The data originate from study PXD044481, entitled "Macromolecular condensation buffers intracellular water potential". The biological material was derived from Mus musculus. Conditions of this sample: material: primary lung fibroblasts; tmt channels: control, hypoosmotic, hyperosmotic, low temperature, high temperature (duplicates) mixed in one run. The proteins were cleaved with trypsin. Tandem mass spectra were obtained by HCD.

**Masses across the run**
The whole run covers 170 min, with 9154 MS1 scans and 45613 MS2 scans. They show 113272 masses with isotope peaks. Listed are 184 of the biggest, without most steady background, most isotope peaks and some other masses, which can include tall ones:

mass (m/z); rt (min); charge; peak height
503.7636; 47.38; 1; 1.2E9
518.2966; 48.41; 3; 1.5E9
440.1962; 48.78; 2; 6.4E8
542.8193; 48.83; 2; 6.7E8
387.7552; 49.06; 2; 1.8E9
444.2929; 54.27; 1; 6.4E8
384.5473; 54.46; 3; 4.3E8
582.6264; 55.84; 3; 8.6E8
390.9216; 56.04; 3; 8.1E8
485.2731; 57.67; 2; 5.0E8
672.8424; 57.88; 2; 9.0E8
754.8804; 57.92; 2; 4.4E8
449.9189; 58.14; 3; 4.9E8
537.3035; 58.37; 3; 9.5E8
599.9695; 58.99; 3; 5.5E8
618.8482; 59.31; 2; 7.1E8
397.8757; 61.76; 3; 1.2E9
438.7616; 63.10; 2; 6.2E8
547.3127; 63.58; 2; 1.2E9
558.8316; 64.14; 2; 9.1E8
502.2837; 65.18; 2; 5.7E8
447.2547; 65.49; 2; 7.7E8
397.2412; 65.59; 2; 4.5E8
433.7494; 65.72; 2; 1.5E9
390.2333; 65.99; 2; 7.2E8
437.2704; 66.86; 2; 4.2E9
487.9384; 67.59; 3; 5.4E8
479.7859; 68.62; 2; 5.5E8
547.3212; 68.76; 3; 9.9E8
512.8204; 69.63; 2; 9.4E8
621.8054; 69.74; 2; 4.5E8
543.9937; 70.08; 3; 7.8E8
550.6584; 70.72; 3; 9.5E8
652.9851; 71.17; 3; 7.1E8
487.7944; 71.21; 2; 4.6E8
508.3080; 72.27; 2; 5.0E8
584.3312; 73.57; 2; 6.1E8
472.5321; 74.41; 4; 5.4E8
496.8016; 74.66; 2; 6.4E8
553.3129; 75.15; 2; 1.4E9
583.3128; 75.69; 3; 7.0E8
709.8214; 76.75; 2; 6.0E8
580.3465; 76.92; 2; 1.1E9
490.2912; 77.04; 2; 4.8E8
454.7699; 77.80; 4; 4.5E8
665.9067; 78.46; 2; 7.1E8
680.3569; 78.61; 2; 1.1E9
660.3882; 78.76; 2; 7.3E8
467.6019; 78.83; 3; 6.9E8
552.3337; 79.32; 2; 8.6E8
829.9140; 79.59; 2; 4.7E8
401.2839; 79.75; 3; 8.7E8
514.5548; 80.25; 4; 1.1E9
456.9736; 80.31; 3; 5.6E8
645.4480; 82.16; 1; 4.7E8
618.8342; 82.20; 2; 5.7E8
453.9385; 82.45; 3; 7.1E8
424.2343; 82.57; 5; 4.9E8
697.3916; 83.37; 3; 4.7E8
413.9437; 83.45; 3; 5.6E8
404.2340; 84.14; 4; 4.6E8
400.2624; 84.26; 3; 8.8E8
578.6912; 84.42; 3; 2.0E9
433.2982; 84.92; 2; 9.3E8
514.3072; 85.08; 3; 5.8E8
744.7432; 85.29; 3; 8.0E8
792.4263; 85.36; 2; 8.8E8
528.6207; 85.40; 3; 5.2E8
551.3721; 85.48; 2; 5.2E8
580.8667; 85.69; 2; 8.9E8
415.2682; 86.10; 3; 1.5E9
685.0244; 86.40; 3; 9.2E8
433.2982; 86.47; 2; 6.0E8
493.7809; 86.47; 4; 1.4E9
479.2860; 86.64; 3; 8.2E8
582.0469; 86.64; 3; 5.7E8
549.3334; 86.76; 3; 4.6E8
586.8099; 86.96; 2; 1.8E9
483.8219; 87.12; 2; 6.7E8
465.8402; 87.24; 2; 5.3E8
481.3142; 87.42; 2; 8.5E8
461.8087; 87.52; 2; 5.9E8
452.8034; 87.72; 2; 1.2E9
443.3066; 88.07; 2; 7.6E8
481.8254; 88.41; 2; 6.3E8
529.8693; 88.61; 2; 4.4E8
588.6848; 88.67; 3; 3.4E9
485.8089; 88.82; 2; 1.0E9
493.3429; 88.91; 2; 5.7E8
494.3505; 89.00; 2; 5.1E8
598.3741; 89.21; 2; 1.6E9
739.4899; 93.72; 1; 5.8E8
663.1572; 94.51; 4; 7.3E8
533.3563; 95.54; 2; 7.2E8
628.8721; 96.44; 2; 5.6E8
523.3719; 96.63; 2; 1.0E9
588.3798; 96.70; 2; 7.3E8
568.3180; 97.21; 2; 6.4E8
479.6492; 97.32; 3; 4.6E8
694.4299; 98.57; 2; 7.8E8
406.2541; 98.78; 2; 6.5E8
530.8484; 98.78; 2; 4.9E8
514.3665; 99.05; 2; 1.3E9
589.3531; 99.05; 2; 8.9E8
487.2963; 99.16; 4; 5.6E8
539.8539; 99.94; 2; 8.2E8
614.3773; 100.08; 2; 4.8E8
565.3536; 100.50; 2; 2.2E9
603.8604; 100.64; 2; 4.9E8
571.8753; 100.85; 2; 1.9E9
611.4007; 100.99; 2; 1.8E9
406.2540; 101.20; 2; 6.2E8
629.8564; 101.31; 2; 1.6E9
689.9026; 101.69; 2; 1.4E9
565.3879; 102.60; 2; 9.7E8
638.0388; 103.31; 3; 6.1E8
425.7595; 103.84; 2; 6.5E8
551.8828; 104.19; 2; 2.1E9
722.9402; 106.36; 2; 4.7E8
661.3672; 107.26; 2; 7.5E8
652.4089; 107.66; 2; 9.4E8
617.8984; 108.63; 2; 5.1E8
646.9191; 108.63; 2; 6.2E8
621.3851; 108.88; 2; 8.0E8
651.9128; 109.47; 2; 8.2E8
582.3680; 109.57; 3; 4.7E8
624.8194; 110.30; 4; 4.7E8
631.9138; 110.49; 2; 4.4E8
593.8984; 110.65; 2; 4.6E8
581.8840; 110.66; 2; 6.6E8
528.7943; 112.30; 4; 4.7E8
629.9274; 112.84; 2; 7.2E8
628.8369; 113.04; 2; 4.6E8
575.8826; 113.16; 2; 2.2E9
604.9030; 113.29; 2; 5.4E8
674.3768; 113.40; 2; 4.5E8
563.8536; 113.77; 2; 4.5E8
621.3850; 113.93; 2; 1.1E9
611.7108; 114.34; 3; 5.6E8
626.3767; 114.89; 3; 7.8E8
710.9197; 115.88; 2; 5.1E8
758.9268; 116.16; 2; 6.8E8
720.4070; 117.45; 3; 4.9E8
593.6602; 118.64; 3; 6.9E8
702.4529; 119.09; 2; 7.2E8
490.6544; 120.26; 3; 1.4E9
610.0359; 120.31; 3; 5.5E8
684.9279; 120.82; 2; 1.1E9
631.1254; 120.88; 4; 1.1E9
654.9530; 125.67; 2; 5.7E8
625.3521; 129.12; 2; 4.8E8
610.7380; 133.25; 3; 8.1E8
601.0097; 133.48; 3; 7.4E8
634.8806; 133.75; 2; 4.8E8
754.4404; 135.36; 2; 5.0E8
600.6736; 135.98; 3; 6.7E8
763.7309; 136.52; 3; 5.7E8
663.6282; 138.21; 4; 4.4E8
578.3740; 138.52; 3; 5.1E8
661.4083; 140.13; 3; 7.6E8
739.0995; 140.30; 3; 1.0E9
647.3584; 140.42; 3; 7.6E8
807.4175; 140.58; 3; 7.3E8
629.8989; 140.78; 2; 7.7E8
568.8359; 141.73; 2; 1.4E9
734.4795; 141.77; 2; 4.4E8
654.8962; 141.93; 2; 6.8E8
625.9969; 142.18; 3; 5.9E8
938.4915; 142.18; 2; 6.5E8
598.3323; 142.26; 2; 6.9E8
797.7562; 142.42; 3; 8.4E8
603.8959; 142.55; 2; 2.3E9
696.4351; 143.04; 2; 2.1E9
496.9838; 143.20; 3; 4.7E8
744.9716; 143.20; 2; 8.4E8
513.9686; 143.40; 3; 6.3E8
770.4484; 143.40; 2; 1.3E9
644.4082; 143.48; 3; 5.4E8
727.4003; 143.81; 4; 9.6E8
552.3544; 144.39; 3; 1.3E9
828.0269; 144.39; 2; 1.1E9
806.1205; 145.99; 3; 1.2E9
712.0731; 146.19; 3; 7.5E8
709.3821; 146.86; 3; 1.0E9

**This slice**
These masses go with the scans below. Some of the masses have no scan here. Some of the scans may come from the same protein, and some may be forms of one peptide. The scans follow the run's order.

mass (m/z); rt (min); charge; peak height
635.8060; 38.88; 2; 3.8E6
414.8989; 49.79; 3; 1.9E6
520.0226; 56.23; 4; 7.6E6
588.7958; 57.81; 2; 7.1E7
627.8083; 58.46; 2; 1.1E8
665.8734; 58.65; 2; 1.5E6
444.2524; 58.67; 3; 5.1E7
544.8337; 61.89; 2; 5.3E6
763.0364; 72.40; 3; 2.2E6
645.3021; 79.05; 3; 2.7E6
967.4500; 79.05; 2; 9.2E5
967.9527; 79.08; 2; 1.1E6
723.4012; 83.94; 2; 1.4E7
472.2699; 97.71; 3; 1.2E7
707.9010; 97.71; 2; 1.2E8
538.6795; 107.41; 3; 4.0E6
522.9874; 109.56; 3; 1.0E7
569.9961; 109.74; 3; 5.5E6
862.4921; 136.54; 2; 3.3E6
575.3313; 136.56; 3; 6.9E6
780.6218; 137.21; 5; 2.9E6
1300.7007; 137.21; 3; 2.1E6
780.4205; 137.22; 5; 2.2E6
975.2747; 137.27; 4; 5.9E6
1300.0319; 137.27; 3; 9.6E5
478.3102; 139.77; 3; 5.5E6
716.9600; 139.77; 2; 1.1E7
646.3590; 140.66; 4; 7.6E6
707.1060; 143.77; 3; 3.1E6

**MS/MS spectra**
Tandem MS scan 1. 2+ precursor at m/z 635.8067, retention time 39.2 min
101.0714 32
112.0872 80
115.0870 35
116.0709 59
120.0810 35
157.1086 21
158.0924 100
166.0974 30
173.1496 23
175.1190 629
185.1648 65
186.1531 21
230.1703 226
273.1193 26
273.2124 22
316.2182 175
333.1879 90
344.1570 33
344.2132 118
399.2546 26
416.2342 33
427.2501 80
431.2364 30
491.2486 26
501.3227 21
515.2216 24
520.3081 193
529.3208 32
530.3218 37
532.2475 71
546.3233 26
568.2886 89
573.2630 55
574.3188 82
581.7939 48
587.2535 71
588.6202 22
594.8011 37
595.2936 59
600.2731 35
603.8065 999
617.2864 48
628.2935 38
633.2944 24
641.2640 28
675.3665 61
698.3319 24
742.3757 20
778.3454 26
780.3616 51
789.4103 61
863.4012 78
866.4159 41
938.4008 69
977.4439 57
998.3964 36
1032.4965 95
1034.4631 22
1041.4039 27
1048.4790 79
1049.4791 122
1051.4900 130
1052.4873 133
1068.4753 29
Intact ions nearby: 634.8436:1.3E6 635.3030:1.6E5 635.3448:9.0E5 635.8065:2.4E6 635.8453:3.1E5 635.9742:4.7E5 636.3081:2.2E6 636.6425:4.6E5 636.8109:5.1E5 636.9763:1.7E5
Proposed sequence: [TMT6plex]-NM[Oxidation]FTNQDR (prob. 99%)
Protein: Peptidyl-prolyl cis-trans isomerase FKBP9 (Fkbp9, Q9Z247)
Identified fragments: imm(Q) = 101.07; imm(R-NH3) = 112.09; imm(F) = 120.08; y(1)-H2O = 157.11; y(1)-NH3 = 158.09; y(1) = 175.12; tag ion = 230.17; y(2)-NH3 = 273.12; a(1) = 316.22; internal-TNQ = 344.16; b(1) = 344.21; b(2)-CH4SO = 427.25; b(2) = 491.25; y(4)-NH3 = 515.22; y(4) = 532.25; b(3)-CH4SO = 574.32; p-CH4SO 2+ = 603.81; y(5) = 633.29; b(4)-CH4SO = 675.37; y(6) = 780.36; b(5)-CH4SO = 789.41; y(7)-CH4SO = 863.40; b(7)-CH4SO = 1032.50

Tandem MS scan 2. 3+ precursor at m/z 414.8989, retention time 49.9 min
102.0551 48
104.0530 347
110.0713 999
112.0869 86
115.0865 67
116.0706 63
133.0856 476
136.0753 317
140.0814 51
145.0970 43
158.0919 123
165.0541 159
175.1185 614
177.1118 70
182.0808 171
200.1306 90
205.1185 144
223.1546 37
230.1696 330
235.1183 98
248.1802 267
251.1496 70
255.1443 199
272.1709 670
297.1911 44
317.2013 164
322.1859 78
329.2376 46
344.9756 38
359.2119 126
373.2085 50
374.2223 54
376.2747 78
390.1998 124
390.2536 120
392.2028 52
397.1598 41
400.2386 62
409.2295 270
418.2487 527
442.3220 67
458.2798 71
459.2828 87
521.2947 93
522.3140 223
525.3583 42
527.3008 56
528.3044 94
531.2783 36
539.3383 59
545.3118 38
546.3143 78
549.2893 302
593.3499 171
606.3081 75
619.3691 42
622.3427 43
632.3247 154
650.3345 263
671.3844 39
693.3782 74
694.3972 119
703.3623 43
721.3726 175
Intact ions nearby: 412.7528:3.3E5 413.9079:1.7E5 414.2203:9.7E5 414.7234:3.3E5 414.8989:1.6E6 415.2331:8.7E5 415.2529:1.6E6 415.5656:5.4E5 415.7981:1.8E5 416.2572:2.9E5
Proposed sequence: [TMT6plex]-STMTALHPR (prob. 99%)
Protein: Epididymis-specific alpha-mannosidase (Man2b2, O54782)
Identified fragments: imm(M) = 104.05; imm(H) = 110.07; imm(R-NH3) = 112.09; y(1)-NH3 = 158.09; y(1) = 175.12; y(3) 2+ = 205.12; internal-LH-CO = 223.15; tag ion = 230.17; internal-HP = 235.12; internal-LH = 251.15; y(2)-NH3 = 255.14; y(2) = 272.17; b(1) = 317.20; internal-ALH = 322.19; a(2) = 390.25; y(3)-NH3 = 392.20; b(2)-H2O = 400.24; y(3) = 409.23; b(2) = 418.25; a(3) = 521.29; y(4) = 522.31; b(3)-H2O = 531.28; b(3) = 549.29; y(5) = 593.35; a(4) = 622.34; b(4)-H2O = 632.32; b(4) = 650.33; a(5) = 693.38; y(6) = 694.40; b(5)-H2O = 703.36; b(5) = 721.37

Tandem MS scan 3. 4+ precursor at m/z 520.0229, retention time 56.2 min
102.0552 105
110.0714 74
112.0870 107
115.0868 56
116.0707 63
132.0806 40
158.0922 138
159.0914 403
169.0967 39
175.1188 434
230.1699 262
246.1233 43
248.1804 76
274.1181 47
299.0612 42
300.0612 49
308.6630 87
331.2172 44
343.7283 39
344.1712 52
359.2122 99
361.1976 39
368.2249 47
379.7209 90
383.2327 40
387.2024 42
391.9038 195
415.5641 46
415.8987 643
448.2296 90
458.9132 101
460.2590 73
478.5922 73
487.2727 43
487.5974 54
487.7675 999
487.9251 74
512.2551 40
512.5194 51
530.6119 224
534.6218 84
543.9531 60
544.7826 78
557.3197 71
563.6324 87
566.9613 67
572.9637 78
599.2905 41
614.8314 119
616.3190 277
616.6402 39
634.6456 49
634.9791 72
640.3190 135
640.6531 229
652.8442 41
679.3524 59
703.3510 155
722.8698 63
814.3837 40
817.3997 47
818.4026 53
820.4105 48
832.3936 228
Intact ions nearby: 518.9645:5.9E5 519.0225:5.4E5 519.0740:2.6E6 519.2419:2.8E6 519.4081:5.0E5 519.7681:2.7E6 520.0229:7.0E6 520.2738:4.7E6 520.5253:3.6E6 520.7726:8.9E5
Proposed sequence: [TMT6plex]-EEERK[TMT6plex]DESPASWR (prob. 99%)
Protein: Protein phosphatase 1 regulatory subunit 12A (Ppp1r12a, Q9DBR7)
Identified fragments: imm(E) = 102.06; imm(R-NH3) = 112.09; y(1)-NH3 = 158.09; imm(W) = 159.09; internal-PA = 169.10; y(1) = 175.12; tag ion = 230.17; internal-SW-CO = 246.12; internal-SW = 274.12; y(5) 2+ = 308.66; a(1) = 331.22; y(2)-NH3 = 344.17; b(1) = 359.21; y(2) = 361.20; b(4) 2+ = 387.20; b(6) 3+ = 415.90; y(3) = 448.23; b(7) 3+ = 458.91; a(2) = 460.26; y(10) 3+ = 487.60; b(8) 3+ = 487.93; y(11) 3+ = 530.61; b(10) 3+ = 543.95; b(5)-NH3 2+ = 557.32; b(11) 3+ = 572.96; b(3)-H2O = 599.29; b(6)-NH3 2+ = 614.83; y(5) = 616.32; y(9) 2+ = 652.84; b(7)-NH3 2+ = 679.35; y(6) = 703.35; b(8)-NH3 2+ = 722.87; y(7)-H2O = 814.38; y(7) = 832.39

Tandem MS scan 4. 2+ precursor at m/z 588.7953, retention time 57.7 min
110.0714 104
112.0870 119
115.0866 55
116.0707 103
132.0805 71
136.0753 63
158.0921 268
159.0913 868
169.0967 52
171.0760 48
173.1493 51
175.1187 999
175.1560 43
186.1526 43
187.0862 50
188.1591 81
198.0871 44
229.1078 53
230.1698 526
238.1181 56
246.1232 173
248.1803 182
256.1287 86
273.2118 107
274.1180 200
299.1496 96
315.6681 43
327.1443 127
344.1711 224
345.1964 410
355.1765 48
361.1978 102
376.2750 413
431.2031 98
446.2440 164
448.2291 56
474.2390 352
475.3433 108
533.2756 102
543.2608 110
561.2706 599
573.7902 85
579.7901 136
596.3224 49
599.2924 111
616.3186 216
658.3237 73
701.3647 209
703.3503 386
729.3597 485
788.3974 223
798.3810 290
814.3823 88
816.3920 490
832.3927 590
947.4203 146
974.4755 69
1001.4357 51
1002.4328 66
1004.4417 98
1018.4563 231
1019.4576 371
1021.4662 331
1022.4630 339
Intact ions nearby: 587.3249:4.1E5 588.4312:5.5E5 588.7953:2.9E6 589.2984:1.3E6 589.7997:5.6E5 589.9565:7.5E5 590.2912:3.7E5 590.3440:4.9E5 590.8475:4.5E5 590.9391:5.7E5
Compared with scan 3, this peptide measures about 900.49 Da lighter. Recurring here: scan 3's y(1), y(2), y(3), y(5), y(6) and y(7).
Proposed sequence: [TMT6plex]-DESPASWR (prob. 99%)
Protein: Protein phosphatase 1 regulatory subunit 12A (Ppp1r12a, Q9DBR7)
Identified fragments: imm(R-NH3) = 112.09; y(1)-NH3 = 158.09; imm(W) = 159.09; internal-PA = 169.10; y(1) = 175.12; tag ion = 230.17; internal-SPA-H2O = 238.12; internal-SW-CO = 246.12; internal-SPA = 256.13; internal-SW = 274.12; y(2)-NH3 = 344.17; b(1) = 345.20; y(2) = 361.20; y(3)-NH3 = 431.20; a(2) = 446.24; y(3) = 448.23; b(2) = 474.24; a(3) = 533.28; b(3)-H2O = 543.26; b(3) = 561.27; p-H2O 2+ = 579.79; y(5)-NH3 = 599.29; y(5) = 616.32; b(4) = 658.32; a(5) = 701.36; y(6) = 703.35; b(5) = 729.36; a(6) = 788.40; b(6)-H2O = 798.38; y(7)-H2O = 814.38; b(6) = 816.39; y(7) = 832.39

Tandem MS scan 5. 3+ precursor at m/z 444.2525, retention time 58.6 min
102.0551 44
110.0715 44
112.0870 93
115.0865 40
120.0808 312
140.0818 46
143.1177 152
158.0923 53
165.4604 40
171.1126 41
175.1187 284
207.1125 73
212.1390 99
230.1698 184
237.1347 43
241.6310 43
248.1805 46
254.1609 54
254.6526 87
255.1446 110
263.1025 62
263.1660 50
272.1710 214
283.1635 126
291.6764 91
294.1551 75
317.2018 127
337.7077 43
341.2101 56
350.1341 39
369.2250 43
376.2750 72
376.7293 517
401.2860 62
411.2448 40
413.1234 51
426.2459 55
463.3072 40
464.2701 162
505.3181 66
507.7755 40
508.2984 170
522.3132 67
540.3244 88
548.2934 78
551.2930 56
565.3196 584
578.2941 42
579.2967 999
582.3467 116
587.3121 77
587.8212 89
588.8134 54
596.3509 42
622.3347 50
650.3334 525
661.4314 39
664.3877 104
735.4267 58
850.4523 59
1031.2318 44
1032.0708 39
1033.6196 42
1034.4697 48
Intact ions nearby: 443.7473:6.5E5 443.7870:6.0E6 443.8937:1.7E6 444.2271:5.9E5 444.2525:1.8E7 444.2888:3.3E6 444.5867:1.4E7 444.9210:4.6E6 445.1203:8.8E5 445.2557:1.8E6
Proposed sequence: [TMT6plex]-SFDAVGPRPR (prob. 99%)
Protein: SID1 transmembrane family member 2 (Sidt2, Q8CIF6)
Identified fragments: imm(R-NH3) = 112.09; imm(F) = 120.08; internal-AV-CO = 143.12; y(1)-NH3 = 158.09; internal-AV = 171.11; y(1) = 175.12; tag ion = 230.17; y(2)-H2O = 254.16; y(4)-NH3 2+ = 254.65; y(2)-NH3 = 255.14; internal-FD = 263.10; y(4) 2+ = 263.17; y(2) = 272.17; y(5)-NH3 2+ = 283.16; y(5) 2+ = 291.68; b(1) = 317.20; y(6) 2+ = 341.21; y(7) 2+ = 376.73; y(3)-NH3 = 411.24; b(2) = 464.27; y(9) 2+ = 507.78; y(4)-NH3 = 508.30; y(5)-NH3 = 565.32; b(3) = 579.30; y(5) = 582.35; a(4) = 622.33; b(4) = 650.33; y(6)-NH3 = 664.39; y(7)-NH3 = 735.43; y(8)-NH3 = 850.45

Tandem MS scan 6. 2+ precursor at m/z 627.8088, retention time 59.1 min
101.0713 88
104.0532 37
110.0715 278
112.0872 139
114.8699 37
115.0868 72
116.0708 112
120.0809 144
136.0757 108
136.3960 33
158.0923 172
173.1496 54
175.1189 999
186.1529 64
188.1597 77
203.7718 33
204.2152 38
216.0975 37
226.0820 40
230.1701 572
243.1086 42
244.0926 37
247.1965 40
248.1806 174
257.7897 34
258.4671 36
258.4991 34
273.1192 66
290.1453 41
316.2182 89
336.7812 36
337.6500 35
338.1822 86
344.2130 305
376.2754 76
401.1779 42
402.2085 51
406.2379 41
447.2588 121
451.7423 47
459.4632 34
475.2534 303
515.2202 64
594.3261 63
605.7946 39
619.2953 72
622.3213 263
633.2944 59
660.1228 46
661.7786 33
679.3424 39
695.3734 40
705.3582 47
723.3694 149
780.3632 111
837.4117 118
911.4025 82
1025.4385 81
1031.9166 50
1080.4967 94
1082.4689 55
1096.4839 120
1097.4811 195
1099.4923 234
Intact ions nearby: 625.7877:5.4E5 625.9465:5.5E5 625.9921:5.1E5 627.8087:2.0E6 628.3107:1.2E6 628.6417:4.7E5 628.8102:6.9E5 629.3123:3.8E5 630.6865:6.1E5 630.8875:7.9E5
Against scan 1, this peptide measures about 16.00 Da lighter. The peaks in common include scan 1's b(1), y(1), y(5) and y(6). Moved by the same mass: that scan's b(2) to 475.25.
Proposed sequence: [TMT6plex]-NMFTNQDR (prob. 99%)
Protein: Peptidyl-prolyl cis-trans isomerase FKBP9 (Fkbp9, Q9Z247)
Identified fragments: imm(Q) = 101.07; imm(M) = 104.05; imm(R-NH3) = 112.09; imm(F) = 120.08; y(1)-NH3 = 158.09; y(1) = 175.12; internal-TN = 216.10; tag ion = 230.17; internal-NQ = 243.11; internal-QD = 244.09; y(2)-NH3 = 273.12; y(2) = 290.15; a(1) = 316.22; b(1) = 344.21; y(3)-NH3 = 401.18; a(2) = 447.26; b(2) = 475.25; y(4)-NH3 = 515.22; a(3) = 594.33; p-NH3 2+ = 619.30; b(3) = 622.32; y(5) = 633.29; a(4) = 695.37; b(4)-H2O = 705.36; b(4) = 723.37; y(6) = 780.36; b(5) = 837.41; y(7) = 911.40; b(7) = 1080.50

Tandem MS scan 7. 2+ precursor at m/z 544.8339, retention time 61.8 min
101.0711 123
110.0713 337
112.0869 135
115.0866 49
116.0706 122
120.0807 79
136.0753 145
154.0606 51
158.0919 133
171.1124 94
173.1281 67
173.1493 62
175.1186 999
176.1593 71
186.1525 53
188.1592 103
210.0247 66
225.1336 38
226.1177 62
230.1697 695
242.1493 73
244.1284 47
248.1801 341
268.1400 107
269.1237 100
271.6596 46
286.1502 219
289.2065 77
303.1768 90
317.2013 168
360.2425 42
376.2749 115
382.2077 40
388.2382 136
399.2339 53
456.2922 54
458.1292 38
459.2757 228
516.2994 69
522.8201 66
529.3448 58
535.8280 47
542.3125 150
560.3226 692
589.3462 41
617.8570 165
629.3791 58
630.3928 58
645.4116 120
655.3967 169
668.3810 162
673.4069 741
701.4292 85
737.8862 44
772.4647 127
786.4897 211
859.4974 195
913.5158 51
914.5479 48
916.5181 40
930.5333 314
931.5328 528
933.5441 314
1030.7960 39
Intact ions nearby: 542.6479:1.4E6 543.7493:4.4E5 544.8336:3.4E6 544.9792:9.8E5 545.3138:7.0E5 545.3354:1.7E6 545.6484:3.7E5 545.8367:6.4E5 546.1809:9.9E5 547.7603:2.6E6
Proposed sequence: [TMT6plex]-SAATLIQR (prob. 99%)
Protein: Unconventional myosin-VIIa (Myo7a, P97479)
Identified fragments: imm(Q) = 101.07; imm(R-NH3) = 112.09; y(1)-NH3 = 158.09; y(1) = 175.12; internal-AAT-H2O = 226.12; tag ion = 230.17; internal-IQ = 242.15; internal-AAT = 244.13; y(2)-NH3 = 286.15; a(1) = 289.21; y(2) = 303.18; b(1) = 317.20; a(2) = 360.24; b(2) = 388.24; y(3)-NH3 = 399.23; b(3) = 459.28; y(4) = 529.34; p-H2O 2+ = 535.83; b(4)-H2O = 542.31; b(4) = 560.32; y(5) = 630.39; a(5) = 645.41; b(5)-H2O = 655.40; b(5) = 673.41; y(6) = 701.43; y(7) = 772.46; b(6) = 786.49; b(7) = 914.55

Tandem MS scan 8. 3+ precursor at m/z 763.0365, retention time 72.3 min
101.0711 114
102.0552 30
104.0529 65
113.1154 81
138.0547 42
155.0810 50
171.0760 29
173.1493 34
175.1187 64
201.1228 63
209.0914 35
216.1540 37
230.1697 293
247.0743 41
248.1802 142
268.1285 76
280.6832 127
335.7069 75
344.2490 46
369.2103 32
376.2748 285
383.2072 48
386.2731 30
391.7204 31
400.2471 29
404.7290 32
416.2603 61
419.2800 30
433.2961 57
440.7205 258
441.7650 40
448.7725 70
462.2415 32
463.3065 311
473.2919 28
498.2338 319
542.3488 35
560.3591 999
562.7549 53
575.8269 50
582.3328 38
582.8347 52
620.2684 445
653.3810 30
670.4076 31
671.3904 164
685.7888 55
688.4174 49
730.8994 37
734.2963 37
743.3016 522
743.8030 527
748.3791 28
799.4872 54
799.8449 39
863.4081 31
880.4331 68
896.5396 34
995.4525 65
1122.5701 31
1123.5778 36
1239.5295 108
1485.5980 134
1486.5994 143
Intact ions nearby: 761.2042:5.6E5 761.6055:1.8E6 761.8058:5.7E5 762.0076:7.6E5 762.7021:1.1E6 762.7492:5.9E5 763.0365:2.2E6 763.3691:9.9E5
Proposed sequence: [TMT6plex]-RSYEDDEDMDLQPSK[TMT6plex] selected as M+1 (prob. 99%)
Protein: Mini-chromosome maintenance complex-binding protein (Mcmbp, Q8R3C0)
Identified fragments: imm(Q) = 101.07; imm(E) = 102.06; imm(M) = 104.05; tag ion = 230.17; internal-DM = 247.07; y(3) 2+ = 280.68; y(4)-H2O 2+ = 335.71; y(1) = 376.27; b(4) 2+ = 383.21; b(1) = 386.27; b(5) 2+ = 440.72; y(2) = 463.31; b(6) 2+ = 498.23; y(3)-H2O = 542.35; y(3) = 560.36; b(7) 2+ = 562.75; b(8) 2+ = 620.27; y(4)-H2O = 670.41; y(4)-NH3 = 671.39; b(9) 2+ = 685.79; y(4) = 688.42; b(10)-H2O 2+ = 734.30; b(10) 2+ = 743.30; b(10) 2+ isotope = 743.80; b(4)-NH3 = 748.38; b(11) 2+ = 799.84; b(5)-NH3 = 863.41; b(5) = 880.43; b(6) = 995.45; b(8) = 1239.53; b(10) = 1485.60; b(10) isotope = 1486.60

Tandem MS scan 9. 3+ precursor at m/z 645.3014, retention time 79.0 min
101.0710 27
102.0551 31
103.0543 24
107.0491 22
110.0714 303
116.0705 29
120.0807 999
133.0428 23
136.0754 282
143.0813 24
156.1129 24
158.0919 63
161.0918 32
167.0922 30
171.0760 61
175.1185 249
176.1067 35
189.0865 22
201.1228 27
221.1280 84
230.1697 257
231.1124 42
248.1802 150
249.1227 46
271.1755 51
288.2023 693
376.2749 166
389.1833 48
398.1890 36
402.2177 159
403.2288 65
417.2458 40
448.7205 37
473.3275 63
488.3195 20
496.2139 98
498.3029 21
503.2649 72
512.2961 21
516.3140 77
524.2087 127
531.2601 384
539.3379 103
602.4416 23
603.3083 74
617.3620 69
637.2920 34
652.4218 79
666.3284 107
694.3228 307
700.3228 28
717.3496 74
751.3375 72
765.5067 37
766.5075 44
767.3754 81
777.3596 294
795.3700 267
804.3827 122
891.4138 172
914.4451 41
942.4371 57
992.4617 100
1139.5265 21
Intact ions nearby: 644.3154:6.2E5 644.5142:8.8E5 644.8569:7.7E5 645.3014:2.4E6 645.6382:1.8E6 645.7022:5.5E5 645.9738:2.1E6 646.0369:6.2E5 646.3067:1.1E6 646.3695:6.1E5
Proposed sequence: [TMT6plex]-GDEYTFTSSNAEDIR (prob. 99%)
Protein: Unconventional myosin-VIIa (Myo7a, P97479)
Identified fragments: imm(E) = 102.06; imm(F) = 120.08; imm(Y) = 136.08; y(1)-NH3 = 158.09; internal-TS-CO = 161.09; internal-TS-H2O = 171.08; y(1) = 175.12; internal-TS = 189.09; internal-TF-CO = 221.13; tag ion = 230.17; internal-TF-H2O = 231.11; internal-TF = 249.12; y(2)-NH3 = 271.18; y(2) = 288.20; b(2) = 402.22; y(3) = 403.23; a(3) = 503.26; b(3) = 531.26; y(5) = 603.31; a(4) = 666.33; b(4) = 694.32; y(6)-NH3 = 700.32; y(6) = 717.35; a(5) = 767.38; b(5)-H2O = 777.36; b(5) = 795.37; y(7) = 804.38; y(8) = 891.41; a(6) = 914.45; b(6) = 942.44; y(9) = 992.46; y(10) = 1139.53

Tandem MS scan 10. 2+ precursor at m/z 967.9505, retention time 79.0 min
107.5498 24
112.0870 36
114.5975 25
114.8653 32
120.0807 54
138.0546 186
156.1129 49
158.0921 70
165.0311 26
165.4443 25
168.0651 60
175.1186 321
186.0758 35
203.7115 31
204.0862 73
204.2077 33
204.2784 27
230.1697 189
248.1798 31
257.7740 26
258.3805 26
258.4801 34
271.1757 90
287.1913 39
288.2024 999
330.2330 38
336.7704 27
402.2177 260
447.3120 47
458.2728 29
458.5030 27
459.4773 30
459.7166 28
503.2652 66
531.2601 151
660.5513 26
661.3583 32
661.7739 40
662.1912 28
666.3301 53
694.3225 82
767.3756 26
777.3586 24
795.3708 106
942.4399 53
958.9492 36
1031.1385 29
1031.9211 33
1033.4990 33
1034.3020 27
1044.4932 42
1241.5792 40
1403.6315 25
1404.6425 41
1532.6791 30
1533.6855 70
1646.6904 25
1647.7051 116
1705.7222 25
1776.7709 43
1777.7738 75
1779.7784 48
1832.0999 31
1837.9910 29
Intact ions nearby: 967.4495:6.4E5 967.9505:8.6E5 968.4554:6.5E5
Proposed sequence: [TMT6plex]-GDEYTFTSSNAEDIR selected as M+1 (prob. 98%)
Protein: Unconventional myosin-VIIa (Myo7a, P97479)
Identified fragments: imm(R-NH3) = 112.09; imm(F) = 120.08; y(1)-NH3 = 158.09; y(1) = 175.12; tag ion = 230.17; y(2)-NH3 = 271.18; b(1) = 287.19; y(2) = 288.20; b(2) = 402.22; a(3) = 503.27; b(3) = 531.26; a(4) = 666.33; b(4) = 694.32; a(5) = 767.38; b(5)-H2O = 777.36; b(5) = 795.37; b(6) = 942.44; y(12) = 1403.63; y(12) isotope = 1404.64; y(13) = 1532.68; y(13) isotope = 1533.69; b(13) = 1646.69; y(14) = 1647.71

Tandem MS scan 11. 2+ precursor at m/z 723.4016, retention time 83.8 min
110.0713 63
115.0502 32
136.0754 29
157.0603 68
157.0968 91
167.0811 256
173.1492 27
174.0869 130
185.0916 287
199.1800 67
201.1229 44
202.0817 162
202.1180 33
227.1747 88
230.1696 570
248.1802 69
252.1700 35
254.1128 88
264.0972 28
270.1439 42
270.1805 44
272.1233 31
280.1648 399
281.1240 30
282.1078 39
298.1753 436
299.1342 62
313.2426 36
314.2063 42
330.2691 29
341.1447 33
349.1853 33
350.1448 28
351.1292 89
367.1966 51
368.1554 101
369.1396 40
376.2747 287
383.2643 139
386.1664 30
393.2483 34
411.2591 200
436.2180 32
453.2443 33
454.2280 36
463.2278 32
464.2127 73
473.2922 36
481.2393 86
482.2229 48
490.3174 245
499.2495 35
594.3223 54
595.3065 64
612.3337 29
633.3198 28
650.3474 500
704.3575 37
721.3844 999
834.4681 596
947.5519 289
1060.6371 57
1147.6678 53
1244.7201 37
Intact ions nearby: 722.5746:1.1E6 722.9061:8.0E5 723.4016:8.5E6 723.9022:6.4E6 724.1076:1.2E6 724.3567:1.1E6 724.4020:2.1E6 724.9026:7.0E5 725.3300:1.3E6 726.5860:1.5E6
Proposed sequence: NSPSLLIAC[Carbamidomethyl]NK[TMT6plex] (prob. 99%)
Protein: Signal recognition particle receptor subunit beta (Srprb, P47758)
Identified fragments: internal-SP-CO = 157.10; internal-SP-H2O = 167.08; a(2) = 174.09; internal-SP = 185.09; internal-LL-CO = 199.18; internal-SL = 201.12; b(2) = 202.08; internal-LL = 227.17; tag ion = 230.17; internal-SPS-H2O = 254.11; internal-SPS = 272.12; internal-PSL-H2O = 280.16; b(3)-H2O = 281.12; b(3)-NH3 = 282.11; internal-PSL = 298.18; b(3) = 299.13; internal-SLL = 314.21; b(4)-H2O = 368.16; b(4)-NH3 = 369.14; y(1) = 376.27; b(4) = 386.17; internal-PSLL = 411.26; y(2)-NH3 = 473.29; b(5)-H2O = 481.24; b(5)-NH3 = 482.22; y(2) = 490.32; b(5) = 499.25; b(6)-H2O = 594.32; b(6)-NH3 = 595.31; b(6) = 612.33; y(3)-NH3 = 633.32; y(3) = 650.35; y(4)-NH3 = 704.36; y(4) = 721.38; y(5) = 834.47; y(6) = 947.55; y(7) = 1060.64; y(8) = 1147.67; y(9) = 1244.72

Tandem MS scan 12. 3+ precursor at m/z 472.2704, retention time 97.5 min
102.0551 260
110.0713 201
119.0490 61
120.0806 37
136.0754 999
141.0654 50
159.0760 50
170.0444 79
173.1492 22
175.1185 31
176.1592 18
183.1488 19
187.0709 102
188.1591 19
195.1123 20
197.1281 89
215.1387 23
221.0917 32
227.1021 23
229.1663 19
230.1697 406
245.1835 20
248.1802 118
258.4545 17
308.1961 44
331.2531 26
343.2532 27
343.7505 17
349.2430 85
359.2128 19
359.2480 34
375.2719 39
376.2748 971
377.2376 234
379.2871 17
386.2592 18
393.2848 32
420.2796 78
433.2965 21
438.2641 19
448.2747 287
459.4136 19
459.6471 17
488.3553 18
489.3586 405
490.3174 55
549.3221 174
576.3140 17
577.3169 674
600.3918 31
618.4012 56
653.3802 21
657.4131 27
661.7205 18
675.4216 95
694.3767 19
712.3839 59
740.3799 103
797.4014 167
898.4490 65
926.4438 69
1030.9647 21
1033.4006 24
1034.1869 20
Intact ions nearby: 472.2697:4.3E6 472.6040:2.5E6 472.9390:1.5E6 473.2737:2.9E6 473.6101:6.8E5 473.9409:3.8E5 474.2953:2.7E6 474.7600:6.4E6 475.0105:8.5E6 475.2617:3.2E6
Proposed sequence: [TMT6plex]-FAEYGEIK[TMT6plex] (prob. 99%)
Protein: RNA-binding protein 8A (Rbm8a, Q9CWZ3)
Identified fragments: imm(E) = 102.06; imm(F) = 120.08; imm(Y) = 136.08; internal-GE-CO = 159.08; internal-GE = 187.07; internal-YG = 221.09; tag ion = 230.17; y(2) 2+ = 245.18; a(1) = 349.24; y(1)-NH3 = 359.25; y(1) = 376.27; b(1) = 377.24; a(2) = 420.28; b(2) = 448.27; y(2) = 489.36; a(3) = 549.32; b(3) = 577.32; y(3)-H2O = 600.39; y(3) = 618.40; y(4)-H2O = 657.41; y(4) = 675.42; a(4) = 712.38; b(4) = 740.38; b(5) = 797.40; a(6) = 898.45; b(6) = 926.44

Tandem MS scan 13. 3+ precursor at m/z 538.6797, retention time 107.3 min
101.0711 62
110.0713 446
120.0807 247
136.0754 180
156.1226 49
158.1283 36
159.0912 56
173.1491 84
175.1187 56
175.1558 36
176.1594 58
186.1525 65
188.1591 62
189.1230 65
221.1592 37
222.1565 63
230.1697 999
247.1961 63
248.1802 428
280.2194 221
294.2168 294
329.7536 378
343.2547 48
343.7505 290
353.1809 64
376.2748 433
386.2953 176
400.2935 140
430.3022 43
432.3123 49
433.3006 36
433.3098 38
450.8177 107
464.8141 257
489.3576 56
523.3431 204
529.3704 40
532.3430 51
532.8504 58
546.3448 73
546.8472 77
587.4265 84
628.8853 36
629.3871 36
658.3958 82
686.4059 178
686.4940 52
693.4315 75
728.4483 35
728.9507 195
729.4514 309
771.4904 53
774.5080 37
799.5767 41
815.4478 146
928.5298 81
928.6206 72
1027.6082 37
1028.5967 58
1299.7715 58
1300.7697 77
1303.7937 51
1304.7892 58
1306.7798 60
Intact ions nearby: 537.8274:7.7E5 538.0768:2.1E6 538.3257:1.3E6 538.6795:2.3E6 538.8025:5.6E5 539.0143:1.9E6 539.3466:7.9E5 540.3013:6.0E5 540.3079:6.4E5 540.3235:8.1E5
Proposed sequence: [TMT6plex]-K[TMT6plex]VIEYFK[TMT6plex] (prob. 99%)
Protein: Mini-chromosome maintenance complex-binding protein (Mcmbp, Q8R3C0)
Identified fragments: imm(F) = 120.08; imm(Y) = 136.08; tag ion = 230.17; b(1) 2+ = 294.22; b(2) 2+ = 343.75; y(1) = 376.27; b(3) 2+ = 400.29; b(4) 2+ = 464.81; y(2) = 523.34; b(5) 2+ = 546.34; b(5) 2+ isotope = 546.85; b(1) = 587.43; y(3) = 686.41; b(2) = 686.49; b(3) = 799.58; y(4) = 815.45; y(5) = 928.53; b(4) = 928.62; y(6) = 1027.61

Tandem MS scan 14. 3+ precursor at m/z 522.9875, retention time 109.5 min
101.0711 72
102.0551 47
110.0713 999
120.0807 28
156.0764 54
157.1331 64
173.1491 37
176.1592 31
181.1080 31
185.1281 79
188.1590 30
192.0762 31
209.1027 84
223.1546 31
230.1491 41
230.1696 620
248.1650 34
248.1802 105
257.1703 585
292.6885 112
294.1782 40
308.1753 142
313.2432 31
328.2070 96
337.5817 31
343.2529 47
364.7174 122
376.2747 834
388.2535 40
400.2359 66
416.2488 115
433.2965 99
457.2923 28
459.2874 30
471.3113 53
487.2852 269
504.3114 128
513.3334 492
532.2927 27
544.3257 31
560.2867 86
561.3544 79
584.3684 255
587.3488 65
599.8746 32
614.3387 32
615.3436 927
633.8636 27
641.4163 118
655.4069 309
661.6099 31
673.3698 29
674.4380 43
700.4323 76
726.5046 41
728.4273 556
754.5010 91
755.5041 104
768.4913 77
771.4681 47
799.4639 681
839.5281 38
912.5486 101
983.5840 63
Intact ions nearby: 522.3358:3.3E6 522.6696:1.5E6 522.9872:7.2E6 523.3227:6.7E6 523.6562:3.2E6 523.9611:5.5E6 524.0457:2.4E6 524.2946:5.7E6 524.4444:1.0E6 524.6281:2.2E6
Proposed sequence: [TMT6plex]-WAQLAIAAHK[TMT6plex] (prob. 99%)
Protein: Unconventional myosin-VIIa (Myo7a, P97479)
Identified fragments: imm(Q) = 101.07; imm(H) = 110.07; internal-LA-CO = 157.13; internal-AH-CO = 181.11; internal-LA = 185.13; internal-AH = 209.10; tag ion = 230.17; y(2) 2+ = 257.17; y(3) 2+ = 292.69; y(4) 2+ = 328.21; y(1) = 376.27; a(1) = 388.25; b(1) = 416.25; a(2) = 459.29; b(2) = 487.29; y(2) = 513.33; y(3) = 584.37; a(3) = 587.35; b(3) = 615.34; y(4) = 655.41; a(4) = 700.43; b(4) = 728.43; y(5) = 768.49; a(5) = 771.47; b(5) = 799.46; y(6) = 839.53; b(6) = 912.55; b(7) = 983.58
Probably co-isolated: [TMT6plex]-LQLGLHLQGK[TMT6plex]/3 at m/z 522.33, with y(2) = 433.30; b(2) = 471.31; y(3) = 561.35; b(4) = 641.42; y(4) = 674.44; b(5) = 754.50

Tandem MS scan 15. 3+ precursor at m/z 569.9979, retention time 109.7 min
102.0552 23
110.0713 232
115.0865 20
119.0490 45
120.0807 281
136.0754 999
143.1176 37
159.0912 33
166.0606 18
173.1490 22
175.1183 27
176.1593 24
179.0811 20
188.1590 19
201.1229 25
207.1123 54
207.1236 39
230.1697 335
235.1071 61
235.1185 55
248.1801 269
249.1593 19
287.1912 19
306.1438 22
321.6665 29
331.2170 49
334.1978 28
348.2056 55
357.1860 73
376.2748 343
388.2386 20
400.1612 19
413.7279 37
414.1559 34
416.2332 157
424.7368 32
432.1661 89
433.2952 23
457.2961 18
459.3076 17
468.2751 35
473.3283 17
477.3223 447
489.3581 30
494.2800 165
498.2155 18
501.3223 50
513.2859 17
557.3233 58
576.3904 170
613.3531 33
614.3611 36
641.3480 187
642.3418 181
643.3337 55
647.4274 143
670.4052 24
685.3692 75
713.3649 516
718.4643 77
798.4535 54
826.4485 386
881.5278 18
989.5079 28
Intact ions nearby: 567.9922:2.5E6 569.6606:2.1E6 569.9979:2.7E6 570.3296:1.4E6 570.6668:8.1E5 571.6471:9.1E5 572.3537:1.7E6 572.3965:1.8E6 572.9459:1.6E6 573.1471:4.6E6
Proposed sequence: [TMT6plex]-GEPEALYAAVTK[TMT6plex] selected as M+1 (prob. 99%)
Protein: Intersectin-2 (Itsn2, Q9Z0R6)
Identified fragments: imm(E) = 102.06; imm(Y) = 136.08; internal-VT = 201.12; internal-YA-CO = 207.11; tag ion = 230.17; internal-YA = 235.11; b(1) = 287.19; internal-YAA = 306.14; y(1) = 376.27; a(2) = 388.24; b(2) = 416.23; y(2)-H2O = 459.31; y(2) = 477.32; b(3) = 513.29; y(3) = 576.39; y(4) = 647.43; a(5) = 685.37; b(5) = 713.36; y(5) = 718.46; a(6) = 798.45; b(6) = 826.45; y(6) = 881.53; b(7) = 989.51

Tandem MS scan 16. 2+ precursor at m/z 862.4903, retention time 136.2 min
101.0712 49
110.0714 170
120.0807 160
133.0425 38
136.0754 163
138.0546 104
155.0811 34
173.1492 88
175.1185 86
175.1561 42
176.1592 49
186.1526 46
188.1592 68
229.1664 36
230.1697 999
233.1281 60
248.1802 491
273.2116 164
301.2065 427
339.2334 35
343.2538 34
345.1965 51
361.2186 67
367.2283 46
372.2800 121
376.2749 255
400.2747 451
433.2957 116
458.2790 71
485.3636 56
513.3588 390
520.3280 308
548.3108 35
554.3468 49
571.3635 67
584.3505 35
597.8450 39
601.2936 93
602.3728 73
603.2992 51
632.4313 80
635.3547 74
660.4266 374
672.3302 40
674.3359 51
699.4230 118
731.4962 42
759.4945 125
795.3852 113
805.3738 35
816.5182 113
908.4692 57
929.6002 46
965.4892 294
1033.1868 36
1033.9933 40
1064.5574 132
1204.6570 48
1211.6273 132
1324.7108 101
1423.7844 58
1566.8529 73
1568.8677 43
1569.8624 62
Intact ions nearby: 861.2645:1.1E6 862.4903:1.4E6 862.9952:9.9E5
Proposed sequence: [TMT6plex]-AVLFVGLC[Carbamidomethyl]DSGK[TMT6plex] (prob. 99%)
Protein: Signal recognition particle receptor subunit beta (Srprb, P47758)
Identified fragments: imm(F) = 120.08; imm(C(cam)) = 133.04; tag ion = 230.17; a(1) = 273.21; b(1) = 301.21; a(2) = 372.28; y(1) = 376.27; b(2) = 400.27; y(2) = 433.30; a(3) = 485.36; b(3) = 513.36; y(3) = 520.33; a(4) = 632.43; y(4) = 635.35; b(4) = 660.43; a(5) = 731.50; b(5) = 759.49; y(5) = 795.39; b(6) = 816.52; y(6) = 908.47; b(7) = 929.60; y(7) = 965.49; y(8) = 1064.56; b(9) = 1204.66; y(9) = 1211.63; y(10) = 1324.71; y(11) = 1423.78

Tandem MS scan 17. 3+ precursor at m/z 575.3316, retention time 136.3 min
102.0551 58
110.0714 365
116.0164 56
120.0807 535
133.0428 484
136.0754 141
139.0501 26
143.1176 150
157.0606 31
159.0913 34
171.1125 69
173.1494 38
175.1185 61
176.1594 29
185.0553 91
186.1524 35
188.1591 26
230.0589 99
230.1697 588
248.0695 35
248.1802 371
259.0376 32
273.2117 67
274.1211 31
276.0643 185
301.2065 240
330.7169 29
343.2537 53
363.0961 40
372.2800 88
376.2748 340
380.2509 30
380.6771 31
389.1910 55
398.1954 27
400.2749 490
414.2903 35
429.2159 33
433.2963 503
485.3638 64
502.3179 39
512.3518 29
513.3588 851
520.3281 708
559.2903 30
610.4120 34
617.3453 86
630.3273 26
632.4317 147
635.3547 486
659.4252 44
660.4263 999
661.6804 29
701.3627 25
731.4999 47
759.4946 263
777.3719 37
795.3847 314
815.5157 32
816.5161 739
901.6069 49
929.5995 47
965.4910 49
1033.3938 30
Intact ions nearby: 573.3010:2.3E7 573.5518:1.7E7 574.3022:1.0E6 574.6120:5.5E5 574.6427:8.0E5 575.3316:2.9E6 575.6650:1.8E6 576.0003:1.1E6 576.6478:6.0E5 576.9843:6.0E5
The same neutral mass as scan 16, in a different charge state and at about the same time. Recurring here: that scan's b(6), b(7), y(1), y(2), y(3), y(4), y(5) and y(7).
Proposed sequence: [TMT6plex]-AVLFVGLC[Carbamidomethyl]DSGK[TMT6plex] (prob. 99%)
Protein: Signal recognition particle receptor subunit beta (Srprb, P47758)
Identified fragments: imm(F) = 120.08; imm(C(cam)) = 133.04; internal-GL-CO = 143.12; internal-GL = 171.11; tag ion = 230.17; internal-C[Carbamidomethyl]D-CO = 248.07; a(1) = 273.21; internal-LC[Carbamidomethyl] = 274.12; internal-C[Carbamidomethyl]D = 276.06; b(1) = 301.21; internal-C[Carbamidomethyl]DS = 363.10; a(2) = 372.28; y(1) = 376.27; y(5)-H2O 2+ = 389.19; y(5) 2+ = 398.20; b(2) = 400.27; y(2) = 433.30; a(3) = 485.36; y(3)-H2O = 502.32; b(3) = 513.36; y(3) = 520.33; y(4)-H2O = 617.35; a(4) = 632.43; y(4) = 635.35; b(4) = 660.43; a(5) = 731.50; b(5) = 759.49; y(5)-H2O = 777.37; y(5) = 795.38; b(6) = 816.52; a(7) = 901.61; b(7) = 929.60; y(7) = 965.49

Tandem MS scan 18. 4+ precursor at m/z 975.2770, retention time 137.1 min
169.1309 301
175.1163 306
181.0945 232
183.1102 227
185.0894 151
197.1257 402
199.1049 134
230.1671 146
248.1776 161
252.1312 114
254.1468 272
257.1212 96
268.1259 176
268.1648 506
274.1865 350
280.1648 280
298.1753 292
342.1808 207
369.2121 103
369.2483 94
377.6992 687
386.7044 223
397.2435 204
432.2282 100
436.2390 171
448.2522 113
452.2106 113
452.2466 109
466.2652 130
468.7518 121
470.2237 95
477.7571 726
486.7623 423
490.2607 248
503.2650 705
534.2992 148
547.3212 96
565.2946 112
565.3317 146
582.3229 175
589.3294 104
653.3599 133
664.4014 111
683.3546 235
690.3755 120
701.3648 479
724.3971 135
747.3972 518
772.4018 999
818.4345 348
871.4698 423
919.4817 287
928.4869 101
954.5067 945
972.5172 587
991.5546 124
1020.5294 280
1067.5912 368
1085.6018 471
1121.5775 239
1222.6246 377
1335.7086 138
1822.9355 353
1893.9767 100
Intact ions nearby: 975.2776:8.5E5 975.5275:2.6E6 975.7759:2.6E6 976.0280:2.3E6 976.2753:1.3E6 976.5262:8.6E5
Proposed sequence: [TMT6plex]-DSAPTAVTIPVAPTVVNAAAPSTTTLTTTTAGTVSEVR (prob. 99%)
Protein: Protein phosphatase 1 regulatory subunit 12A (Ppp1r12a, Q9DBR7)
Identified fragments: y(1) = 175.12; internal-NAA = 257.12; internal-PVA = 268.16; y(2) = 274.19; internal-PTV-H2O = 280.16; internal-PTV = 298.18; internal-PTAV = 369.21; internal-PTVV = 397.24; b(2) = 432.23; internal-PVAPT = 466.27; y(4) = 490.26; b(3) = 503.27; internal-PVAPTV = 565.33; internal-PTVVNA = 582.32; y(5) = 589.33; b(5)-H2O = 683.35; y(6) = 690.38; b(5) = 701.36; y(7) = 747.40; b(6) = 772.40; y(8) = 818.43; b(7) = 871.47; y(9) = 919.48; b(8)-H2O = 954.51; b(8) = 972.52; y(10) = 1020.53; b(9)-H2O = 1067.59; b(9) = 1085.60; y(11) = 1121.58; y(12) = 1222.62; y(13) = 1335.71; y(18) = 1822.94; y(19) = 1893.98

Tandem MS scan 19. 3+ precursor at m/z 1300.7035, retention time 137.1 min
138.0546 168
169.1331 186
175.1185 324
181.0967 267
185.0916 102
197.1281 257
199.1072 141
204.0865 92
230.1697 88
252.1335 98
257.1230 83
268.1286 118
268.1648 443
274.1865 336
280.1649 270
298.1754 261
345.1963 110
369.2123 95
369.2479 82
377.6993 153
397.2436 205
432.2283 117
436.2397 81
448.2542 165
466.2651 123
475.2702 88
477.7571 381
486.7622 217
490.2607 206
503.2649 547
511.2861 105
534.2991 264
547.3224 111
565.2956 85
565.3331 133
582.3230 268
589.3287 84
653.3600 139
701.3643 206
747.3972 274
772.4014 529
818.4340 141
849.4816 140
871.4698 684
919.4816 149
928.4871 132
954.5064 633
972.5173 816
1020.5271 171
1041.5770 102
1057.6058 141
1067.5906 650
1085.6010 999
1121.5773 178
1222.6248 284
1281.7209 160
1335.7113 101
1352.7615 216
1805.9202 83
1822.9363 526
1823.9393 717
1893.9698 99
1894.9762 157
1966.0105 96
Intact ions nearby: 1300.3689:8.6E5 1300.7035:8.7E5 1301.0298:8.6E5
Proposed sequence: [TMT6plex]-DSAPTAVTIPVAPTVVNAAAPSTTTLTTTTAGTVSEVR selected as M+2 (prob. 95%)
Protein: Protein phosphatase 1 regulatory subunit 12A (Ppp1r12a, Q9DBR7)
Identified fragments: internal-PV-CO = 169.13; y(1) = 175.12; internal-PT-H2O = 181.10; internal-PS = 185.09; internal-PV = 197.13; internal-PT = 199.11; tag ion = 230.17; internal-NAA = 257.12; internal-PVA = 268.16; y(2) = 274.19; internal-PTV-H2O = 280.16; internal-PTV = 298.18; b(1) = 345.20; internal-PTAV = 369.21; internal-PTVV = 397.24; b(2) = 432.23; internal-PVAPT = 466.27; a(3) = 475.27; y(4) = 490.26; b(3) = 503.26; internal-PTVVN = 511.29; internal-PVAPTV = 565.33; internal-PTVVNA = 582.32; y(5) = 589.33; b(5) = 701.36; y(7) = 747.40; b(6) = 772.40; y(8) = 818.43; b(7) = 871.47; y(9) = 919.48; b(8)-H2O = 954.51; b(8) = 972.52; y(10) = 1020.53; a(9) = 1057.61; b(9)-H2O = 1067.59; b(9) = 1085.60; y(11) = 1121.58; y(12) = 1222.62; b(11) = 1281.72; y(13) = 1335.71; b(12) = 1352.76; y(18)-NH3 = 1805.92; y(18) = 1822.94; y(18) isotope = 1823.94; y(19) = 1893.97; y(19) isotope = 1894.98

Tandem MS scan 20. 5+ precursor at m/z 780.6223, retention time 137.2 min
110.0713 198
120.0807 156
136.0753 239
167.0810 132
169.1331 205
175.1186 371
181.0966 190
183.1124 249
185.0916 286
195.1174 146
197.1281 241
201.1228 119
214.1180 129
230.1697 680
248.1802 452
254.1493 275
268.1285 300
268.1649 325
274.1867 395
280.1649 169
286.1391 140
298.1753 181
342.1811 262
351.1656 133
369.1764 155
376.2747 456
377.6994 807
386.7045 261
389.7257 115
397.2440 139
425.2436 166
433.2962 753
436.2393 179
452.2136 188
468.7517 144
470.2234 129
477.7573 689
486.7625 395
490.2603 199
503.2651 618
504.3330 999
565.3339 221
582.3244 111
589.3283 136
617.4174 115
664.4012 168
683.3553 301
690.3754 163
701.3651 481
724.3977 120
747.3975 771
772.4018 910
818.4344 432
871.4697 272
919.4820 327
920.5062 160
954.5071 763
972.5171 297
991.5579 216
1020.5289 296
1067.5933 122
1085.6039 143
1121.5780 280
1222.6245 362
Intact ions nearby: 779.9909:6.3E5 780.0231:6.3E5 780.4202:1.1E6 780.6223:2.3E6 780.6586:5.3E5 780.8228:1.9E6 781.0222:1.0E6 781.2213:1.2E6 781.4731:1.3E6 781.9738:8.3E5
Proposed sequence: [TMT6plex]-DSAPTAVTIPVAPTVVNAAAPSTTTLTTTTAGTVSEVR selected as M+1 (prob. 85%); none of these (prob. 15%)
Protein: Protein phosphatase 1 regulatory subunit 12A (Ppp1r12a, Q9DBR7)
Identified fragments: y(1) = 175.12; internal-AAA = 214.12; tag ion = 230.17; internal-PST-H2O = 268.13; internal-PVA = 268.16; y(2) = 274.19; internal-PTV-H2O = 280.16; internal-PST = 286.14; internal-PTV = 298.18; internal-PTVV = 397.24; y(4) = 490.26; b(3) = 503.27; internal-PVAPTV = 565.33; internal-PTVVNA = 582.32; y(5) = 589.33; b(5)-H2O = 683.36; y(6) = 690.38; b(5) = 701.37; y(7) = 747.40; b(6) = 772.40; y(8) = 818.43; b(7) = 871.47; y(9) = 919.48; b(8)-H2O = 954.51; b(8) = 972.52; y(10) = 1020.53; b(9)-H2O = 1067.59; b(9) = 1085.60; y(11) = 1121.58; y(12) = 1222.62

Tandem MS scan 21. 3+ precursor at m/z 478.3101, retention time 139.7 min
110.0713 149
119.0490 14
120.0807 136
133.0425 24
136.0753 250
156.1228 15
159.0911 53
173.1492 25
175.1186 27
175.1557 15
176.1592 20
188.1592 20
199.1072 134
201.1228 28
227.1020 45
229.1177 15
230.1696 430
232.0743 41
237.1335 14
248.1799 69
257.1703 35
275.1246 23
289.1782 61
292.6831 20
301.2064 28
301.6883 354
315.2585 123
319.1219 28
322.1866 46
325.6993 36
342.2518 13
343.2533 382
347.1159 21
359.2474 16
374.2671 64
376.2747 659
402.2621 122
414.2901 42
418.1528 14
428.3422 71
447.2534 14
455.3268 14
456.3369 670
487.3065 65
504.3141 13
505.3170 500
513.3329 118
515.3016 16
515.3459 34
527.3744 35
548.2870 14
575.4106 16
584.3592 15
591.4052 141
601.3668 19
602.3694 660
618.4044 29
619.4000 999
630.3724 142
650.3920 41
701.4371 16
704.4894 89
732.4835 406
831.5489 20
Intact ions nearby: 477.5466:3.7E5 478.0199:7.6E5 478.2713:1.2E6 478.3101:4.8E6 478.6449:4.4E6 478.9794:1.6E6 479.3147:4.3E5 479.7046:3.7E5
Proposed sequence: [TMT6plex]-LIYLVPEK[TMT6plex] (prob. 99%)
Protein: Intersectin-2 (Itsn2, Q9Z0R6)
Identified fragments: imm(Y) = 136.08; internal-PE-CO = 199.11; internal-PE = 227.10; tag ion = 230.17; y(3)-H2O 2+ = 292.68; y(3) 2+ = 301.69; a(1) = 315.26; b(1) = 343.25; y(1)-NH3 = 359.25; y(1) = 376.27; a(2) = 428.34; b(2) = 456.34; y(2)-H2O = 487.31; y(2) = 505.32; y(3)-H2O = 584.36; a(3) = 591.41; y(3) = 602.37; b(3) = 619.40; y(4) = 701.44; a(4) = 704.49; b(4) = 732.48; b(5) = 831.55

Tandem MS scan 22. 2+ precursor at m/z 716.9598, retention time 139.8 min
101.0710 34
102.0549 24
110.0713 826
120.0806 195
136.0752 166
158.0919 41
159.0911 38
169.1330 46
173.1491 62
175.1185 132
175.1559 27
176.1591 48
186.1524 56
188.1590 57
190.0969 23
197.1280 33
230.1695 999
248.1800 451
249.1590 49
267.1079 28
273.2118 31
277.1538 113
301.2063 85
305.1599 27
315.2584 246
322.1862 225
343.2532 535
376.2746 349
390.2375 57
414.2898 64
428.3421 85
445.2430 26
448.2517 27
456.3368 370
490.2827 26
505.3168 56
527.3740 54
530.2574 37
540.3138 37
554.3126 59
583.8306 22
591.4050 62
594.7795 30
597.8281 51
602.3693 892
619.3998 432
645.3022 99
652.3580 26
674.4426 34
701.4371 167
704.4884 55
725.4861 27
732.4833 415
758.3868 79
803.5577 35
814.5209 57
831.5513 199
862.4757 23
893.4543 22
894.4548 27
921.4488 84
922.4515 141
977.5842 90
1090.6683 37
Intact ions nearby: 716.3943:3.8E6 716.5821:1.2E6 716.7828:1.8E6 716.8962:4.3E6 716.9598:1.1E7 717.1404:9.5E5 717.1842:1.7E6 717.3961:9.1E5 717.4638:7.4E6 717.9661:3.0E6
The same neutral mass as scan 21, at another charge and at about the same time. Recurring here: that scan's b(2), b(3), b(4), b(5), y(1), y(2), y(3) and y(4).
Proposed sequence: [TMT6plex]-LIYLVPEK[TMT6plex] (prob. 99%)
Protein: Intersectin-2 (Itsn2, Q9Z0R6)
Identified fragments: imm(E) = 102.05; imm(Y) = 136.08; internal-VP-CO = 169.13; internal-VP = 197.13; tag ion = 230.17; internal-IY-CO = 249.16; internal-IY = 277.15; a(1) = 315.26; b(1) = 343.25; y(1) = 376.27; internal-IYL = 390.24; a(2) = 428.34; b(2) = 456.34; y(2) = 505.32; a(3) = 591.41; y(3) = 602.37; b(3) = 619.40; y(4) = 701.44; a(4) = 704.49; b(4) = 732.48; a(5) = 803.56; y(5) = 814.52; b(5) = 831.55; y(6) = 977.58; y(7) = 1090.67

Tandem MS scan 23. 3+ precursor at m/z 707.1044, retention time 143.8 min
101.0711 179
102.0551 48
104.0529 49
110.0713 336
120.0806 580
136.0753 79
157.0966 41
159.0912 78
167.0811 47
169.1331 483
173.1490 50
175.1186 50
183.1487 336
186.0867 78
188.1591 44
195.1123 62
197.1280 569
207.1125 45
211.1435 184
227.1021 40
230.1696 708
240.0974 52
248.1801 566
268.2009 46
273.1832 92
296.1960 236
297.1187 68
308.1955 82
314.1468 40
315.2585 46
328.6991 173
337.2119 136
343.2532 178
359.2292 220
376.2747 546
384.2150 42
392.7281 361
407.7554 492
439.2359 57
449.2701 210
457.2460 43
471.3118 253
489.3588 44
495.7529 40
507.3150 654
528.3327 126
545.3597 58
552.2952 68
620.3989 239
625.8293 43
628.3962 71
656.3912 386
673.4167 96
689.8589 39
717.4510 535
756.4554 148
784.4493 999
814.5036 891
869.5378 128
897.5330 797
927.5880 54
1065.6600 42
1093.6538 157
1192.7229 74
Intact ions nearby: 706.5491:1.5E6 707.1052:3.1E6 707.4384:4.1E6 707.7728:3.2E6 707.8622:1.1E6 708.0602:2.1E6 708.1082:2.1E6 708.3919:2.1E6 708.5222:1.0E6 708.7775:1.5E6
Proposed sequence: [TMT6plex]-LQGQQLPVVLPPIMK[TMT6plex] (prob. 99%)
Protein: Intersectin-2 (Itsn2, Q9Z0R6)
Identified fragments: imm(Q) = 101.07; imm(M) = 104.05; internal-PV-CO = 169.13; internal-LP-CO = 183.15; internal-QG = 186.09; internal-PP = 195.11; internal-PV = 197.13; internal-LP = 211.14; tag ion = 230.17; internal-PVV = 296.20; internal-LPP = 308.20; internal-QGQ = 314.15; a(1) = 315.26; b(1) = 343.25; y(4) 2+ = 359.23; y(1) = 376.27; y(5) 2+ = 407.76; internal-PPIM = 439.24; b(2) = 471.31; y(2) = 507.32; b(3) = 528.33; y(3) = 620.40; a(4) = 628.40; b(4) = 656.39; y(4) = 717.45; a(5) = 756.46; b(5) = 784.45; y(5) = 814.50; a(6) = 869.54; b(6) = 897.53; y(6) = 927.59; a(8) = 1065.66; b(8) = 1093.65; b(9) = 1192.72

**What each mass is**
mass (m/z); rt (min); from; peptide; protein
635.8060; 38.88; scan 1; [TMT6plex]-NM[Oxidation]FTNQDR; Fkbp9
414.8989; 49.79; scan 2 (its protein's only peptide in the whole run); [TMT6plex]-STMTALHPR; Man2b2 (rests on one peptide)
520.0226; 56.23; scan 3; [TMT6plex]-EEERK[TMT6plex]DESPASWR; Ppp1r12a
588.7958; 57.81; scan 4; [TMT6plex]-DESPASWR; Ppp1r12a
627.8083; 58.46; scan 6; [TMT6plex]-NMFTNQDR; Fkbp9
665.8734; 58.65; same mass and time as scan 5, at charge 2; [TMT6plex]-SFDAVGPRPR; Sidt2
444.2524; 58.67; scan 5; [TMT6plex]-SFDAVGPRPR; Sidt2
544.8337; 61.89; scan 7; [TMT6plex]-SAATLIQR; Myo7a
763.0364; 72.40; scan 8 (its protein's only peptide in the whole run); [TMT6plex]-RSYEDDEDMDLQPSK[TMT6plex] selected as M+1; Mcmbp (rests on one peptide)
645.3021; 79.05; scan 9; [TMT6plex]-GDEYTFTSSNAEDIR; Myo7a
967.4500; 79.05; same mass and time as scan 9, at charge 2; [TMT6plex]-GDEYTFTSSNAEDIR; Myo7a
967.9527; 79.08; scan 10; [TMT6plex]-GDEYTFTSSNAEDIR selected as M+1; Myo7a
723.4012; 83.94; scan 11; NSPSLLIAC[Carbamidomethyl]NK[TMT6plex]; Srprb
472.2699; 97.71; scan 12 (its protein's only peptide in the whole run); [TMT6plex]-FAEYGEIK[TMT6plex]; Rbm8a (rests on one peptide)
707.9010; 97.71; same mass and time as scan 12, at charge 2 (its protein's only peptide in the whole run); [TMT6plex]-FAEYGEIK[TMT6plex]; Rbm8a (rests on one peptide)
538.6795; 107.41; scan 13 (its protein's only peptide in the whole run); [TMT6plex]-K[TMT6plex]VIEYFK[TMT6plex]; Mcmbp (rests on one peptide)
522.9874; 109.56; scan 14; [TMT6plex]-WAQLAIAAHK[TMT6plex]; Myo7a
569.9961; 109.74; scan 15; [TMT6plex]-GEPEALYAAVTK[TMT6plex] selected as M+1; Itsn2
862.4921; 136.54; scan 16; [TMT6plex]-AVLFVGLC[Carbamidomethyl]DSGK[TMT6plex]; Srprb
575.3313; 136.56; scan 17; [TMT6plex]-AVLFVGLC[Carbamidomethyl]DSGK[TMT6plex]; Srprb
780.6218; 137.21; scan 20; [TMT6plex]-DSAPTAVTIPVAPTVVNAAAPSTTTLTTTTAGTVSEVR selected as M+1; Ppp1r12a
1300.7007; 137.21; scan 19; [TMT6plex]-DSAPTAVTIPVAPTVVNAAAPSTTTLTTTTAGTVSEVR selected as M+2; Ppp1r12a
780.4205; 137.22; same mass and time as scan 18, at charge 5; [TMT6plex]-DSAPTAVTIPVAPTVVNAAAPSTTTLTTTTAGTVSEVR; Ppp1r12a
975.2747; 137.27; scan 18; [TMT6plex]-DSAPTAVTIPVAPTVVNAAAPSTTTLTTTTAGTVSEVR; Ppp1r12a
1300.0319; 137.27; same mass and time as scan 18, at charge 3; [TMT6plex]-DSAPTAVTIPVAPTVVNAAAPSTTTLTTTTAGTVSEVR; Ppp1r12a
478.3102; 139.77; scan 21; [TMT6plex]-LIYLVPEK[TMT6plex]; Itsn2
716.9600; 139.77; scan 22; [TMT6plex]-LIYLVPEK[TMT6plex]; Itsn2
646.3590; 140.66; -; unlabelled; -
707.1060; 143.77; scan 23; [TMT6plex]-LQGQQLPVVLPPIMK[TMT6plex]; Itsn2

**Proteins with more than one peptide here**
- Scans 3, 4, 18, 19 and 20: 3 peptides of Protein phosphatase 1 regulatory subunit 12A (Ppp1r12a, Q9DBR7). These scans cover residues 425-437 and 624-661 of its 1029 residues.
- Scans 7, 9, 10 and 14: 3 peptides of Unconventional myosin-VIIa (Myo7a, P97479). These scans cover residues 769-776, 1431-1440 and 1577-1591 of its 2215 residues.
- Scans 8 and 13: 2 peptides of Mini-chromosome maintenance complex-binding protein (Mcmbp, Q8R3C0). These scans cover residues 31-37 and 166-180 of its 642 residues.
- Scans 11, 16 and 17: 2 peptides of Signal recognition particle receptor subunit beta (Srprb, P47758). These scans cover residues 64-75 and 169-179 of its 269 residues.
- Scans 15, 21, 22 and 23: 3 peptides of Intersectin-2 (Itsn2, Q9Z0R6). These scans cover residues 90-104, 552-559 and 916-927 of its 1659 residues.